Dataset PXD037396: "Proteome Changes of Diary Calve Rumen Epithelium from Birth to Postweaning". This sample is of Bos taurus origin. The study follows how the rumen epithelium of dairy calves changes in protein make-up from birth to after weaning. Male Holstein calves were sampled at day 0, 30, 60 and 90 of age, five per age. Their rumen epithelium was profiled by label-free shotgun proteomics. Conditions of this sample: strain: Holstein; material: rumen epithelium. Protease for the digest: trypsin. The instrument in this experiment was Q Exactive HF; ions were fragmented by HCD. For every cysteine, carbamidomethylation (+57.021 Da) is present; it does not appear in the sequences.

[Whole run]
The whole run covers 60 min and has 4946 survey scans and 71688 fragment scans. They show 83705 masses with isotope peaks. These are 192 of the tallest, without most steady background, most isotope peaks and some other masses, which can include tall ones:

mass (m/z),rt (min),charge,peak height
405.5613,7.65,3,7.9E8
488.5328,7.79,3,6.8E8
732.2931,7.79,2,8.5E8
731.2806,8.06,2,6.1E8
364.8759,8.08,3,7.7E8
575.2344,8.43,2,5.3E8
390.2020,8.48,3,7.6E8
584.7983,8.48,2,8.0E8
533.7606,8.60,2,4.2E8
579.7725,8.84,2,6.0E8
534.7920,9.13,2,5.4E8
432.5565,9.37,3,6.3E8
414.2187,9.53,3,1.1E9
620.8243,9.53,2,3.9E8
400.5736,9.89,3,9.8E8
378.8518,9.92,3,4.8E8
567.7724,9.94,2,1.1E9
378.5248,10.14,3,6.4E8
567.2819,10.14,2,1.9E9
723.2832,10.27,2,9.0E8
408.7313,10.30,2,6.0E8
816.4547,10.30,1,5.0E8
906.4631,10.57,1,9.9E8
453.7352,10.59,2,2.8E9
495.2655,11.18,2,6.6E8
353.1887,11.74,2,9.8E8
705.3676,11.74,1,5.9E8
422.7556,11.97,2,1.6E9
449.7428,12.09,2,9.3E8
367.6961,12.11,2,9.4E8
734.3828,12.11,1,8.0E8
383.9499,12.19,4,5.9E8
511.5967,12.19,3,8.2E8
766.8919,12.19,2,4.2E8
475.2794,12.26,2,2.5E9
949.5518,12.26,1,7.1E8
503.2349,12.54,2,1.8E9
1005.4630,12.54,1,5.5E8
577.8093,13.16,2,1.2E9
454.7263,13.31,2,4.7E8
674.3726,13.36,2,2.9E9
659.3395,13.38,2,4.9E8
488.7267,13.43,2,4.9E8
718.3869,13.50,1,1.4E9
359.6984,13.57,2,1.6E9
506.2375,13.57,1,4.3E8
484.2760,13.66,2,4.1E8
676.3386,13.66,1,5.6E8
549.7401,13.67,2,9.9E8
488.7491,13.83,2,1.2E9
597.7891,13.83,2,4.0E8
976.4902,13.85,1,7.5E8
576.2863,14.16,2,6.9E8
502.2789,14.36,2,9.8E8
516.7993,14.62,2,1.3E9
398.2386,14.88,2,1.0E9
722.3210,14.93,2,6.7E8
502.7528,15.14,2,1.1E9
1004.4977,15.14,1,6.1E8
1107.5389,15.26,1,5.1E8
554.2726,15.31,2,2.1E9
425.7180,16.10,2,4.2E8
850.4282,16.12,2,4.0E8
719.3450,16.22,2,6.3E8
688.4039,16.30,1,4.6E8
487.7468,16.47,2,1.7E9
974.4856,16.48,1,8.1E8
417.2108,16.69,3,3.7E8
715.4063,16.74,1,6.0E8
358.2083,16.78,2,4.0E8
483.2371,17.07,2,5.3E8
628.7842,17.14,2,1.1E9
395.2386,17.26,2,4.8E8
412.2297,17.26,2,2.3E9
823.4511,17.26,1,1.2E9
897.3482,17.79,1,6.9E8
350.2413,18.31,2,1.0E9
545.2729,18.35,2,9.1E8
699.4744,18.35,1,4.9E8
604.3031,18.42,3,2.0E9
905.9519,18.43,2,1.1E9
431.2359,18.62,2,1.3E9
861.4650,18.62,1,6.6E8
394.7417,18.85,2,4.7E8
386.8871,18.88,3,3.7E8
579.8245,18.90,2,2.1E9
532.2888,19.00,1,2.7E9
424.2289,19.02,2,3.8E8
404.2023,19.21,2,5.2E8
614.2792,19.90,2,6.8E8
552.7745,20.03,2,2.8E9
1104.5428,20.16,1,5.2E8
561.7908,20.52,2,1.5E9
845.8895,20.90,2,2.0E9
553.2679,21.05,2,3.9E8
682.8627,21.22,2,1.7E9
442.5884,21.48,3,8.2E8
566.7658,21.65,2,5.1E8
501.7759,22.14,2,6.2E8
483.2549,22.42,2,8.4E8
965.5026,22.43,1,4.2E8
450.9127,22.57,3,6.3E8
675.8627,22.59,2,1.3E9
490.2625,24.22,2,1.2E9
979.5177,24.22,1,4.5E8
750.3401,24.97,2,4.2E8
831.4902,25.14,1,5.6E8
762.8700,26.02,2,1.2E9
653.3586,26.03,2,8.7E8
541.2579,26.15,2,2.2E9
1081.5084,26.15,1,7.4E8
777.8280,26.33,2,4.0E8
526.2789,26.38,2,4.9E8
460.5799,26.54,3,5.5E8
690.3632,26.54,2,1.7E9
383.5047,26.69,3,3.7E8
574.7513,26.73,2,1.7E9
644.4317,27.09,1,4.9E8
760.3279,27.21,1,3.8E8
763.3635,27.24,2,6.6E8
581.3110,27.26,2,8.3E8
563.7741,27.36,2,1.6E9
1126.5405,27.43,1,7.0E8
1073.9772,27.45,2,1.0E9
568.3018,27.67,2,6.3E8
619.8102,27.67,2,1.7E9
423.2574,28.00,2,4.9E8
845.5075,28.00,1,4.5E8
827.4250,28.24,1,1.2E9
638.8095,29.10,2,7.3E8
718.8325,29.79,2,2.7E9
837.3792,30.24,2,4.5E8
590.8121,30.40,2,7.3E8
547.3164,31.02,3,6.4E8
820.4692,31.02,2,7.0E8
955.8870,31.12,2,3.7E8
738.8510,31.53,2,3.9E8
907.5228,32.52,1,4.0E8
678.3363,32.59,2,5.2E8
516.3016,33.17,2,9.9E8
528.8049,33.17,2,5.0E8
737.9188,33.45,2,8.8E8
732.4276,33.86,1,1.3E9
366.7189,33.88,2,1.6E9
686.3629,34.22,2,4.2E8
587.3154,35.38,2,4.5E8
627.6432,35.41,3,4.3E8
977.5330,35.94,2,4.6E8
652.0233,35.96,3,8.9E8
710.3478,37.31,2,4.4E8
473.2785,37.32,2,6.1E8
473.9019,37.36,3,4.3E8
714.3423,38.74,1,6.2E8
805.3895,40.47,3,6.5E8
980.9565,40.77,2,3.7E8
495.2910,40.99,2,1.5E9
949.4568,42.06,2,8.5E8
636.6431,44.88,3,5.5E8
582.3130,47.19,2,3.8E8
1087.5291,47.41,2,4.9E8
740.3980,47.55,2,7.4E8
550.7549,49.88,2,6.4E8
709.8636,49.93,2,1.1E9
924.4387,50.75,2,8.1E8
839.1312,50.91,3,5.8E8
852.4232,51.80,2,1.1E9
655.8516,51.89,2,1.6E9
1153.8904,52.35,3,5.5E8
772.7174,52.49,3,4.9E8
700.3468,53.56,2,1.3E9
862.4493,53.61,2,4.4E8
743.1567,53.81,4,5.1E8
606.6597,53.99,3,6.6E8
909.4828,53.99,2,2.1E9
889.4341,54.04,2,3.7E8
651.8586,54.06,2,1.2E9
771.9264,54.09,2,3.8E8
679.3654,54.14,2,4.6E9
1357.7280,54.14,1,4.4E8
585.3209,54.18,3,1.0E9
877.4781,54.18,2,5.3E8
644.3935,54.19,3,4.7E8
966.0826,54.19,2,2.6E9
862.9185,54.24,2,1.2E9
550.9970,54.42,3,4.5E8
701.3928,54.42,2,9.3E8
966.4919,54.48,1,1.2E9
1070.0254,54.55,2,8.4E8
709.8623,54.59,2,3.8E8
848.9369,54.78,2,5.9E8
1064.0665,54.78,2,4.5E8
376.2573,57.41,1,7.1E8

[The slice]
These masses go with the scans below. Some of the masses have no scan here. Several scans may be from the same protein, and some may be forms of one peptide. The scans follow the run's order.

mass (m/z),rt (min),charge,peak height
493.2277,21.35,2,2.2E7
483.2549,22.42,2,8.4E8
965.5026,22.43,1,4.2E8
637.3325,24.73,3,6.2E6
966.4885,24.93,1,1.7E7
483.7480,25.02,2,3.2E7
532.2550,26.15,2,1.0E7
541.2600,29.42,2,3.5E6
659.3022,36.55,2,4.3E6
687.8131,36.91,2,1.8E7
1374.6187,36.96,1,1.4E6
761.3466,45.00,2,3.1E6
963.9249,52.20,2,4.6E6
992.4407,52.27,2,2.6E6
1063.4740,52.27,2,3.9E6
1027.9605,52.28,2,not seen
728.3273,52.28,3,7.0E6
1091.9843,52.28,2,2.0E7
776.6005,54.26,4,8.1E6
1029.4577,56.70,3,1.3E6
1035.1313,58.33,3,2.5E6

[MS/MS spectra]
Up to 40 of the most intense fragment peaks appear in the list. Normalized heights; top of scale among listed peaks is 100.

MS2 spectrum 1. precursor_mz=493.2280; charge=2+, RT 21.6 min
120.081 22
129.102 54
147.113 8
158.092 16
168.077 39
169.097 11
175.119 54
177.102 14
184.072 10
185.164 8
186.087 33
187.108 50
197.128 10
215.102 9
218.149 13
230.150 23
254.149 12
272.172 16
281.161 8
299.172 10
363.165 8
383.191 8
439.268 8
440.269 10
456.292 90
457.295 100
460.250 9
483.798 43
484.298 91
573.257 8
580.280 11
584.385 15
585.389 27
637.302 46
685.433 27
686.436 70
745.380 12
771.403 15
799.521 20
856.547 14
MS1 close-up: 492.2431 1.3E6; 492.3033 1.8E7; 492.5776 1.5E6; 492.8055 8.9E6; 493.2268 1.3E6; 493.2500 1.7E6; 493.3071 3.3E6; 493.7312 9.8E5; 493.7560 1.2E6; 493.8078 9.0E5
Ion assignments:
175.119 y1 +R
580.280 y6
637.302 y7 +G
158.092 y1-NH3
184.072 b3-H2O
120.081 imm F
Ranked matches:
- GSGFGGSFGGR: 0.80
Source protein: KRT4 protein (KRT4, A4IFP2), if the peptide is right

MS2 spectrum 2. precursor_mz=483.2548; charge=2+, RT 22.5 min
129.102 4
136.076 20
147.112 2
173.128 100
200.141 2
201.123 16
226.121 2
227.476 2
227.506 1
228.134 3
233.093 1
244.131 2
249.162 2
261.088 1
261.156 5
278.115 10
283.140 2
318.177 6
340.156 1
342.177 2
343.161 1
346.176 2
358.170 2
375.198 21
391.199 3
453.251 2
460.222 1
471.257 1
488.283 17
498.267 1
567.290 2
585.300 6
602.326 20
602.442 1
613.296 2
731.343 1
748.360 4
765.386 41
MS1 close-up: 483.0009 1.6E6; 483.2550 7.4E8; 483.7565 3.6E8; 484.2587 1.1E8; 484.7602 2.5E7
Ion assignments:
147.112 y1 +K
261.156 y2 +N
318.177 y3 +G
375.198 y4 +G
488.283 y5 +L
602.326 y6 +N
765.386 y7 +Y
201.123 b2 +SL
129.102 y1-H2O
244.131 y2-NH3
358.170 y4-NH3
471.257 y5-NH3
585.300 y6-NH3
748.360 y7-NH3
346.176 b3-H2O
460.222 b4-H2O
173.128 a2
200.141 internal NL-CO
228.134 internal NL
278.115 internal YN
342.177 internal NLGG
391.199 internal LYN
136.076 imm Y
Ranked matches:
- SLYNLGGNK: 0.99
Source protein: KRT4 protein (KRT4, A4IFP2)

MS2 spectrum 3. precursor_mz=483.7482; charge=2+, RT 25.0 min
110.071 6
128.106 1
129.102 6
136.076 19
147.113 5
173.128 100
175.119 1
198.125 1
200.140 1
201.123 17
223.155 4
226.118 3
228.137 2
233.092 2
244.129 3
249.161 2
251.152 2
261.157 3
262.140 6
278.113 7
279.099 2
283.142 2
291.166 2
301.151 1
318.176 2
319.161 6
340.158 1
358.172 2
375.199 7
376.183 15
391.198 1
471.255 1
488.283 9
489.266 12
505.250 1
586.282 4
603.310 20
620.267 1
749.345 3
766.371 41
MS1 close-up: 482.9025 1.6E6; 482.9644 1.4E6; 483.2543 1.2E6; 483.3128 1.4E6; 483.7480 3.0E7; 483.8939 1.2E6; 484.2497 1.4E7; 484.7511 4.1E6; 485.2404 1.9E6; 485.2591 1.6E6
Compared with scan 2, this peptide measures about 0.99 Da heavier. The peaks in common include scan 2's b2 and y1. Shifted by that mass: that scan's y2 to 262.140, y3 to 319.161, y4 to 376.183, y5 to 489.266, y6 to 603.310.
Ion assignments:
147.113 y1 +K
262.140 y2 +N[+0.9840]
319.161 y3 +G
376.183 y4 +G
489.266 y5 +L
603.310 y6 +N
766.371 y7 +Y
201.123 b2 +SL
129.102 y1-H2O
244.129 y2-H2O
301.151 y3-H2O
358.172 y4-H2O
586.282 y6-NH3
749.345 y7-NH3
173.128 a2
278.113 internal YN
391.198 internal LYN
136.076 imm Y
Ranked matches:
- SLYNLGGN[+0.9840]K: 0.90
- SLYN[+0.9840]LGGNK: 0.05
Source protein: KRT4 protein (KRT4, A4IFP2)

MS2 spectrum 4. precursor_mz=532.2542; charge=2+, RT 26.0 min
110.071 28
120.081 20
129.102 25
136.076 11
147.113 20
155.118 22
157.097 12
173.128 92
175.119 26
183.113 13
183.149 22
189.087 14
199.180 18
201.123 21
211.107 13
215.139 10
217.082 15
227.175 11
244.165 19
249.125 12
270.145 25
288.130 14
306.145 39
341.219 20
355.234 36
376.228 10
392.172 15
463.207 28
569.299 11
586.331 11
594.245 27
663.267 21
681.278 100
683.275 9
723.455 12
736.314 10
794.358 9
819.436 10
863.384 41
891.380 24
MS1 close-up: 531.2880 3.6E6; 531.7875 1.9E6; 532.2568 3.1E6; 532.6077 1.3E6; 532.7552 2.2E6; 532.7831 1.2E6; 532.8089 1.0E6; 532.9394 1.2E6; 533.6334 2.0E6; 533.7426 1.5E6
Ion assignments:
175.119 y1 +R
392.172 y3 +GC
463.207 y4 +A
594.245 y5 +M
681.278 y6 +S
794.358 y7 +I
863.384 y8 +S[-18.0106]
201.123 b2 +SI
270.145 b3 +S[-18.0106]
663.267 y6-H2O
183.113 b2-H2O
173.128 a2
Ranked matches:
- SIS[-18.0106]ISMAGCR: 0.90
Source protein: KRT4 protein (KRT4, A4IFP2)

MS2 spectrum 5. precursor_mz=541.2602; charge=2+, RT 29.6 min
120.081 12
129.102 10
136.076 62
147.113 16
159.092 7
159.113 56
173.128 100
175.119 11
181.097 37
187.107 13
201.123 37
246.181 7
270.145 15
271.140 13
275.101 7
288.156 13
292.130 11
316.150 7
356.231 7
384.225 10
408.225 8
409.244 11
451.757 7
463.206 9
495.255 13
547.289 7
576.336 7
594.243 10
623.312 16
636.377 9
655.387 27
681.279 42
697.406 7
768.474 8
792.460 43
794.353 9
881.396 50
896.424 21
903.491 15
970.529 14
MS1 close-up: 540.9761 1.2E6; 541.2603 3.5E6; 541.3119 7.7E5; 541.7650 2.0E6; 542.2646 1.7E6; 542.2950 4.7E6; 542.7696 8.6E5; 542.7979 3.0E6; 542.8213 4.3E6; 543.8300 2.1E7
Relative to scan 4, this peptide measures about 18.01 Da heavier. Recurring here: scan 4's b2, y1, y4, y5, y6 and y7. Moved by the same mass: scan 4's b3 to 288.156, y8 to 881.396.
Ion assignments:
175.119 y1 +R
463.206 y4 +AGC
594.243 y5 +M
681.279 y6 +S
794.353 y7 +I
881.396 y8 +S
201.123 b2 +SI
288.156 b3 +S
270.145 b3-H2O
173.128 a2
Ranked matches:
- SISISMAGCR: 0.99
Source protein: KRT4 protein (KRT4, A4IFP2)

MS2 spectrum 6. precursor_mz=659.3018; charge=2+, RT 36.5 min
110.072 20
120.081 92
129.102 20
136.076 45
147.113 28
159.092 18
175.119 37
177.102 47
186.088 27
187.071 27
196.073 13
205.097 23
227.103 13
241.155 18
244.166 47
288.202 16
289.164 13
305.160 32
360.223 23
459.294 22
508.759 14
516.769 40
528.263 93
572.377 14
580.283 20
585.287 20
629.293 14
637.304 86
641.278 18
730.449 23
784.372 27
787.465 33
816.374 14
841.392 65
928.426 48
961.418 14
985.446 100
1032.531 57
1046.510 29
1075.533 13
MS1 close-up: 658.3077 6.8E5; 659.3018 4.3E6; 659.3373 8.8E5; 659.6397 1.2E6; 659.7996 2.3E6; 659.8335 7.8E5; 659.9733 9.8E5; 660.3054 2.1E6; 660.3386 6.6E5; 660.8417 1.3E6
Ion assignments:
175.119 y1 +R
289.164 y3 +GG
580.283 y6 +GSF
637.304 y7 +G
784.372 y8 +F
841.392 y9 +G
928.426 y10 +S
985.446 y11 +G
186.088 b3 +AGG
120.081 imm F
Ranked matches:
- AGGFGSGFGGSFGGR: 0.99
Source protein: KRT4 protein (KRT4, A4IFP2)

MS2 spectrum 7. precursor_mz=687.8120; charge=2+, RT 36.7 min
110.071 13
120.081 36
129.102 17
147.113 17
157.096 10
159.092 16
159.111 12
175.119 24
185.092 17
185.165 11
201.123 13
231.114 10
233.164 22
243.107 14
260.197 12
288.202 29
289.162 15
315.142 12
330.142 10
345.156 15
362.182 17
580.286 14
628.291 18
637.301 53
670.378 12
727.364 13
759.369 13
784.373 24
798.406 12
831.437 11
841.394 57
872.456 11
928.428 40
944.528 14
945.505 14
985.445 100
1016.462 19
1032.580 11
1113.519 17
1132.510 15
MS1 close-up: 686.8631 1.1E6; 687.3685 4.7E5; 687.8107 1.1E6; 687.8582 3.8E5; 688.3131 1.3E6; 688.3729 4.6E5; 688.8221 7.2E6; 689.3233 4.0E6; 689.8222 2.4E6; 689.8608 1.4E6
Against scan 6, this peptide measures about 57.02 Da heavier. Shared peaks include scan 6's y1, y3, y6, y7, y8, y9, y10 and y11. Moved by the same mass: scan 6's b3 to 243.107 (b4 here).
Ion assignments:
175.119 y1 +R
289.162 y3 +GG
580.286 y6 +GSF
637.301 y7 +G
784.373 y8 +F
841.394 y9 +G
928.428 y10 +S
985.445 y11 +G
1132.510 y12 +F
243.107 b4
120.081 imm F
Ranked matches:
- GAGGFGSGFGGSFGGR: 0.99
Source protein: KRT4 protein (KRT4, A4IFP2)

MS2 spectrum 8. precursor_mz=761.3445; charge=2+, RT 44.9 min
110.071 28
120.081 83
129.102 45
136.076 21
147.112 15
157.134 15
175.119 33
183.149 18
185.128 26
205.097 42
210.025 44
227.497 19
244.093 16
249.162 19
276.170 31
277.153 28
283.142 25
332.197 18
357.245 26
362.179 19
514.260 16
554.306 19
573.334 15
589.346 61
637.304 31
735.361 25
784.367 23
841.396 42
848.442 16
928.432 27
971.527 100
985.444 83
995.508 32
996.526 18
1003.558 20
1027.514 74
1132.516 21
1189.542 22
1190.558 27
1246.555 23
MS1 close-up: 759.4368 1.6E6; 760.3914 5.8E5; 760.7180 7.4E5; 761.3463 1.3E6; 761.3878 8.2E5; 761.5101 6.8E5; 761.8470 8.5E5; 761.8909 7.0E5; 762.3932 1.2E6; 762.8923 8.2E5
Against scan 7, the neutral mass is about 147.07 Da heavier. The peaks in common include scan 7's y1, y7, y8, y9, y10, y11 and y12.
Ion assignments:
175.119 y1 +R
637.304 y7
784.367 y8 +F
841.396 y9 +G
928.432 y10 +S
985.444 y11 +G
1132.516 y12 +F
1189.542 y13 +G
1246.555 y14 +G
205.097 b2 +FG
120.081 imm F
Ranked matches:
- FGAGGFGSGFGGSFGGR: 0.99
Source protein: KRT4 protein (KRT4, A4IFP2)

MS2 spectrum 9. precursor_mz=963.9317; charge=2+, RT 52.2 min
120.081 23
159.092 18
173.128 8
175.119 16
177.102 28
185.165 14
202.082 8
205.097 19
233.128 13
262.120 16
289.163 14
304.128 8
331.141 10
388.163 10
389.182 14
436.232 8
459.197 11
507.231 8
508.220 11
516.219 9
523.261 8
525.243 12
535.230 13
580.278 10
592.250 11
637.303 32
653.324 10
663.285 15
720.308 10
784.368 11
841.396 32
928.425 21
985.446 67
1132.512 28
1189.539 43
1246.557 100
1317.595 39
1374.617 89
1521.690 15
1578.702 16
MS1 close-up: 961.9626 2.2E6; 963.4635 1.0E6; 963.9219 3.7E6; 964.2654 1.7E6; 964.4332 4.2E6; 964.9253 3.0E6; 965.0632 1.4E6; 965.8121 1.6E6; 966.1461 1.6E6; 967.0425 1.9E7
Against scan 8, the neutral mass is about 405.17 Da heavier. Recurring here: that scan's y7, y8, y9, y10, y11, y12, y13 and y14.
Ion assignments:
175.119 y1 +R
289.163 y3 +GG
436.232 y4 +F
523.261 y5 +S
580.278 y6 +G
637.303 y7 +G
784.368 y8 +F
841.396 y9 +G
928.425 y10 +S
985.446 y11 +G
1132.512 y12 +F
1189.539 y13 +G
1246.557 y14 +G
1317.595 y15 +A
1374.617 y16 +G
1521.690 y17 +F
1578.702 y18 +G
205.097 b2 +GF
262.120 b3 +G
331.141 b4-H2O
388.163 b5-H2O
535.230 b6-H2O
592.250 b7-H2O
663.285 b8-H2O
720.308 b9-H2O
177.102 a2
202.082 internal GSG
120.081 imm F
Ranked matches:
- GFGSGFGAGGFGSGFGGSFGGR: 0.99
Source protein: KRT4 protein (KRT4, A4IFP2)

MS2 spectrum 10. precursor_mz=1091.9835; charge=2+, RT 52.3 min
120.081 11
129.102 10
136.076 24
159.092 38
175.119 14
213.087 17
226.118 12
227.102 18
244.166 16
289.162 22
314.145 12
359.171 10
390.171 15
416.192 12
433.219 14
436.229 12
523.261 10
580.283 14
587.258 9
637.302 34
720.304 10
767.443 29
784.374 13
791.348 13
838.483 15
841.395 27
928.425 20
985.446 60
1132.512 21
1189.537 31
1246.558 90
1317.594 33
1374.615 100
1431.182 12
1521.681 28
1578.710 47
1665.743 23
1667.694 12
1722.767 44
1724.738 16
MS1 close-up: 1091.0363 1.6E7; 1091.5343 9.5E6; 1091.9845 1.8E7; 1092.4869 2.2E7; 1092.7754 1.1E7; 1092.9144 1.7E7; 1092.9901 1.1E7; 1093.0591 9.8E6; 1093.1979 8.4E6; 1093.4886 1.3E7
Against scan 9, the neutral mass is about 256.10 Da heavier. Shared peaks include that scan's y11, y12, y13, y14, y15, y16, y17 and y18.
Ion assignments:
175.119 y1 +R
289.162 y3 +GG
436.229 y4 +F
523.261 y5 +S
580.283 y6 +G
637.302 y7 +G
784.374 y8 +F
841.395 y9 +G
928.425 y10 +S
985.446 y11 +G
1132.512 y12 +F
1189.537 y13 +G
1246.558 y14 +G
1317.594 y15 +A
1374.615 y16 +G
1521.681 y17 +F
1578.710 y18 +G
1665.743 y19 +S
1722.767 y20 +G
314.145 b5
587.258 b8-H2O
791.348 b10-H2O
120.081 imm F
Ranked matches:
- GAAGGFGSGFGAGGFGSGFGGSFGGR: 0.99
Source protein: KRT4 protein (KRT4, A4IFP2)

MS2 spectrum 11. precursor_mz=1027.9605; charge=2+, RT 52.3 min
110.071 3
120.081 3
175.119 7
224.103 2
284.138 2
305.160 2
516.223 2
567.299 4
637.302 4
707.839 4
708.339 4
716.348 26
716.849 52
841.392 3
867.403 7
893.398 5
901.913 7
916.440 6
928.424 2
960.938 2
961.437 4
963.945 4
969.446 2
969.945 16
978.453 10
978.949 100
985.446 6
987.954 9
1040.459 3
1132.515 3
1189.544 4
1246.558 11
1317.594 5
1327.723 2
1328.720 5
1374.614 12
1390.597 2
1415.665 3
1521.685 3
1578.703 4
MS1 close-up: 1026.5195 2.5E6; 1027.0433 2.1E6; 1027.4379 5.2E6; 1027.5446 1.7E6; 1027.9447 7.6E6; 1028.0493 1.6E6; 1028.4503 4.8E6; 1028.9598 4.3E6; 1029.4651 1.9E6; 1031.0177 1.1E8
Relative to scan 10, the neutral mass is about 128.05 Da lighter. The peaks in common include that scan's y11, y12, y13, y14, y15, y16, y17 and y18.
Ion assignments:
175.119 y1 +R
637.302 y7
841.392 y9 +GF
928.424 y10 +S
985.446 y11 +G
1132.515 y12 +F
1189.544 y13 +G
1246.558 y14 +G
1317.594 y15 +A
1374.614 y16 +G
1521.685 y17 +F
1578.703 y18 +G
516.223 b7-H2O
120.081 imm F
Ranked matches:
- AGGFGSGFGAGGFGSGFGGSFGGR: 0.99
Source protein: KRT4 protein (KRT4, A4IFP2)

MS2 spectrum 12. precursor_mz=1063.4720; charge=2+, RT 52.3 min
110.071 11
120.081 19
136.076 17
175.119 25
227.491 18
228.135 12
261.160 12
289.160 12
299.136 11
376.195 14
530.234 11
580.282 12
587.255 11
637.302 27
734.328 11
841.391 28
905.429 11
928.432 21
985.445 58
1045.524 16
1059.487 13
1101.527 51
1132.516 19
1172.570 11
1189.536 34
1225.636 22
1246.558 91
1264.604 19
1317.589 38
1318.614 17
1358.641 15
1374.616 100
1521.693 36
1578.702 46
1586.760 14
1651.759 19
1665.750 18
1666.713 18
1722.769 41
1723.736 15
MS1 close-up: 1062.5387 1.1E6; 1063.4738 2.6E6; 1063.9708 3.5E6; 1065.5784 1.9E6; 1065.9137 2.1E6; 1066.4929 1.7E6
Relative to scan 10, the neutral mass is about 57.02 Da lighter. The two peak together, so the shorter may have broken off the longer in the ion source. Shared peaks include scan 10's y13, y14, y15, y16, y17, y18, y19 and y20.
Ion assignments:
175.119 y1 +R
289.160 y3 +GG
580.282 y6 +GSF
637.302 y7 +G
841.391 y9 +GF
928.432 y10 +S
985.445 y11 +G
1132.516 y12 +F
1189.536 y13 +G
1246.558 y14 +G
1317.589 y15 +A
1374.616 y16 +G
1521.693 y17 +F
1578.702 y18 +G
1665.750 y19 +S
1722.769 y20 +G
530.234 b7-H2O
587.255 b8-H2O
734.328 b9-H2O
120.081 imm F
Ranked matches:
- AAGGFGSGFGAGGFGSGFGGSFGGR: 0.99
Source protein: KRT4 protein (KRT4, A4IFP2)

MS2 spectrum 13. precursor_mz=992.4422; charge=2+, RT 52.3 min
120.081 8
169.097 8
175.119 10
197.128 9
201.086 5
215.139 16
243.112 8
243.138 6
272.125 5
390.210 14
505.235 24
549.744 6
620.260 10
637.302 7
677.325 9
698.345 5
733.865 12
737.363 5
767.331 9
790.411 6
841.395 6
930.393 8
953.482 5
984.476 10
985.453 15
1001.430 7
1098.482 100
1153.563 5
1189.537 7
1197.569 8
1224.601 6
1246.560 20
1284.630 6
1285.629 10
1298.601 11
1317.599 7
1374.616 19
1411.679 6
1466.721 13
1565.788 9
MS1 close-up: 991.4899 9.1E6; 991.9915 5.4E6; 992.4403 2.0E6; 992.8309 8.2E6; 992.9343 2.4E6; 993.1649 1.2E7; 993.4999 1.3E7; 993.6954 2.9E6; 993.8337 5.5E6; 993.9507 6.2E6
Against scan 9, this peptide measures about 57.02 Da heavier. The peaks in common include scan 9's y1, y7, y9, y11, y13, y14, y15 and y16.
Ion assignments:
175.119 y1 +R
637.302 y7
841.395 y9 +GF
985.453 y11 +GS
1189.537 y13 +GF
1246.560 y14 +G
1317.599 y15 +A
1374.616 y16 +G
120.081 imm F
Ranked matches:
- GGFGSGFGAGGFGSGFGGSFGGR: 0.90
Source protein: KRT4 protein (KRT4, A4IFP2)

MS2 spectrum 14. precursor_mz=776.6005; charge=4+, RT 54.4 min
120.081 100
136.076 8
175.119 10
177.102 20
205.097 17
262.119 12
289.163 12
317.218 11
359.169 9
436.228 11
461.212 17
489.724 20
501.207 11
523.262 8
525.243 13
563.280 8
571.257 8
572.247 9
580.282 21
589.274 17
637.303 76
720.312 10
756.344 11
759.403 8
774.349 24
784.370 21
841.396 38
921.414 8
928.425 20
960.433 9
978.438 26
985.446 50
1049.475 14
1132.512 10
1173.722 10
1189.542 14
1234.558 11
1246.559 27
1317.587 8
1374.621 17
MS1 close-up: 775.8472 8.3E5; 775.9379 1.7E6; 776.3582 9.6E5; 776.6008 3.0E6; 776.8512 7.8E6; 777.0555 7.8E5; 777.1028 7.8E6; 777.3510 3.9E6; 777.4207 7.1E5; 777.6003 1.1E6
Relative to scan 10, this peptide measures about 920.42 Da heavier. Recurring here: scan 10's y9, y10, y11, y12, y13, y14, y15 and y16. Shifted by that mass: scan 10's b5 to 1234.558 (b16 here).
Ion assignments:
175.119 y1 +R
289.163 y3 +GG
436.228 y4 +F
523.262 y5 +S
580.282 y6 +G
637.303 y7 +G
784.370 y8 +F
841.396 y9 +G
928.425 y10 +S
985.446 y11 +G
1132.512 y12 +F
1189.542 y13 +G
1246.559 y14 +G
1317.587 y15 +A
1374.621 y16 +G
461.212 b5
589.274 b7 +GA
774.349 b10 +AGG
921.414 b11 +F
978.438 b12 +G
1049.475 b13 +A
1234.558 b16 +AGG
501.207 b6-NH3
571.257 b7-H2O
572.247 b7-NH3
756.344 b10-H2O
960.433 b12-H2O
177.102 internal GF-CO
205.097 internal GF
262.119 internal GFG
120.081 imm F
Ranked matches:
- QGAGFGAAGGFGAAGGFGSGFGAGGFGSGFGGSFGGR: 0.99
Source protein: KRT4 protein (KRT4, A4IFP2)

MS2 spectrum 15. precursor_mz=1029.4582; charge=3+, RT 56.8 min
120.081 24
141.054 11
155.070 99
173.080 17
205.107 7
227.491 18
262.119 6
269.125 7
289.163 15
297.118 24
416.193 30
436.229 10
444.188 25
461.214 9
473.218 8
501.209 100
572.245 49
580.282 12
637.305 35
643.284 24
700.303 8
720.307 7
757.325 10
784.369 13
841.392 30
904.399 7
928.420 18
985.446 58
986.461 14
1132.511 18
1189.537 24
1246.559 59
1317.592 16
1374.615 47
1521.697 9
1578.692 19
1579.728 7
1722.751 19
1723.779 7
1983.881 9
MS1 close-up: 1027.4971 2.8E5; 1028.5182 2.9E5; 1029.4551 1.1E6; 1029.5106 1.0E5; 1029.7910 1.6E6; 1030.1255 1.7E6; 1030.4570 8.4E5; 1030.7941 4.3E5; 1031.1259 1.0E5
Against scan 14, the neutral mass is about 17.02 Da lighter. The peaks in common include scan 14's y9, y10, y11, y12, y13, y14, y15 and y16. Moved by the same mass: scan 14's b5 to 444.188, b7 to 572.245, b10 to 757.325, b11 to 904.399.
Ion assignments:
289.163 y3 +GGR
436.229 y4 +F
580.282 y6 +GS
637.305 y7 +G
784.369 y8 +F
841.392 y9 +G
928.420 y10 +S
985.446 y11 +G
1132.511 y12 +F
1189.537 y13 +G
1246.559 y14 +G
1317.592 y15 +A
1374.615 y16 +G
1521.697 y17 +F
1578.692 y18 +G
1722.751 y20 +GS
1983.881 y23 +GGF
297.118 b4
444.188 b5 +F
501.209 b6 +G
572.245 b7 +A
643.284 b8 +A
700.303 b9 +G
757.325 b10 +G
904.399 b11 +F
269.125 a4
416.193 a5
262.119 internal GFG
120.081 imm F
Ranked matches:
- [-17.0265]-QGAGFGAAGGFGAAGGFGSGFGAGGFGSGFGGSFGGR: 0.99
Source protein: KRT4 protein (KRT4, A4IFP2)

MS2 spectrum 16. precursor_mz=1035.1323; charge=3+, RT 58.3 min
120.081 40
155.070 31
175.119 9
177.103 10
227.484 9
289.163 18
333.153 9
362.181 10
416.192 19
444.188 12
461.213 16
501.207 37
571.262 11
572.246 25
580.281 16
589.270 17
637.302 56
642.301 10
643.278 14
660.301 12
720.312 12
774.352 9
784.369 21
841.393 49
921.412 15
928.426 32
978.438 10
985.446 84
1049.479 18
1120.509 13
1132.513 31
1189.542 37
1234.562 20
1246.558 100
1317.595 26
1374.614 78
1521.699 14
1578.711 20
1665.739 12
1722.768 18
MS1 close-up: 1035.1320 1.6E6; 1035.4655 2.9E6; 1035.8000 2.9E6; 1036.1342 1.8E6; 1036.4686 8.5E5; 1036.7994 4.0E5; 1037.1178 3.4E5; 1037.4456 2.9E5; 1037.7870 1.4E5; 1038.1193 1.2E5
Same neutral mass as scan 14, at another charge, but 4 min later. Recurring here: that scan's y9, y10, y11, y12, y13, y14, y15 and y16.
Ion assignments:
175.119 y1 +R
289.163 y3 +GG
580.281 y6 +GSF
637.302 y7 +G
784.369 y8 +F
841.393 y9 +G
928.426 y10 +S
985.446 y11 +G
1132.513 y12 +F
1189.542 y13 +G
1246.558 y14 +G
1317.595 y15 +A
1374.614 y16 +G
1521.699 y17 +F
1578.711 y18 +G
1665.739 y19 +S
1722.768 y20 +G
461.213 b5
589.270 b7 +GA
660.301 b8 +A
774.352 b10 +GG
921.412 b11 +F
978.438 b12 +G
1049.479 b13 +A
1120.509 b14 +A
1234.562 b16 +GG
444.188 b5-NH3
501.207 b6-NH3
571.262 b7-H2O
572.246 b7-NH3
642.301 b8-H2O
643.278 b8-NH3
333.153 internal GAGF
120.081 imm F
Ranked matches:
- QGAGFGAAGGFGAAGGFGSGFGAGGFGSGFGGSFGGR: 0.99
Source protein: KRT4 protein (KRT4, A4IFP2)

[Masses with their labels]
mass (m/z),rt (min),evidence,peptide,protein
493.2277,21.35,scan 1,GSGFGGSFGGR (uncertain),"KRT4, if the peptide is right"
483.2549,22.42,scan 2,SLYNLGGNK,KRT4
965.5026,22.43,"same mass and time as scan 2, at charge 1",SLYNLGGNK,KRT4
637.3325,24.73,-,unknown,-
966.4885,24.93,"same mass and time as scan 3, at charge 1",SLYNLGGN[+0.9840]K (site uncertain),KRT4
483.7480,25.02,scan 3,SLYNLGGN[+0.9840]K (site uncertain),KRT4
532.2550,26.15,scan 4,SIS[-18.0106]ISMAGCR,KRT4
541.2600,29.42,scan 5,SISISMAGCR,KRT4
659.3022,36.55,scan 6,AGGFGSGFGGSFGGR,KRT4
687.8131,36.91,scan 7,GAGGFGSGFGGSFGGR,KRT4
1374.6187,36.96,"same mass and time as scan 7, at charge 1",GAGGFGSGFGGSFGGR,KRT4
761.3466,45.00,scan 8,FGAGGFGSGFGGSFGGR,KRT4
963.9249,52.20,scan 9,GFGSGFGAGGFGSGFGGSFGGR,KRT4
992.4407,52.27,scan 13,GGFGSGFGAGGFGSGFGGSFGGR,KRT4
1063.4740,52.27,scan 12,AAGGFGSGFGAGGFGSGFGGSFGGR,KRT4
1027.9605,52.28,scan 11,AGGFGSGFGAGGFGSGFGGSFGGR,KRT4
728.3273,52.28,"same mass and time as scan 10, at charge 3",GAAGGFGSGFGAGGFGSGFGGSFGGR,KRT4
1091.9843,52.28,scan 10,GAAGGFGSGFGAGGFGSGFGGSFGGR,KRT4
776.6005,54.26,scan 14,QGAGFGAAGGFGAAGGFGSGFGAGGFGSGFGGSFGGR,KRT4
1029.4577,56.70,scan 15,[-17.0265]-QGAGFGAAGGFGAAGGFGSGFGAGGFGSGFGGSFGGR,KRT4
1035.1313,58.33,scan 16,QGAGFGAAGGFGAAGGFGSGFGAGGFGSGFGGSFGGR,KRT4

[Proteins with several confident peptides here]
- Scans 2, 3, 4, 5, 6, 7, 8, 9, 10, 11, 12, 13, 14, 15 and 16: 11 peptides of KRT4 protein (KRT4, A4IFP2). These scans cover residues 51-106 of its 549 residues. Scan 1 may belong here too.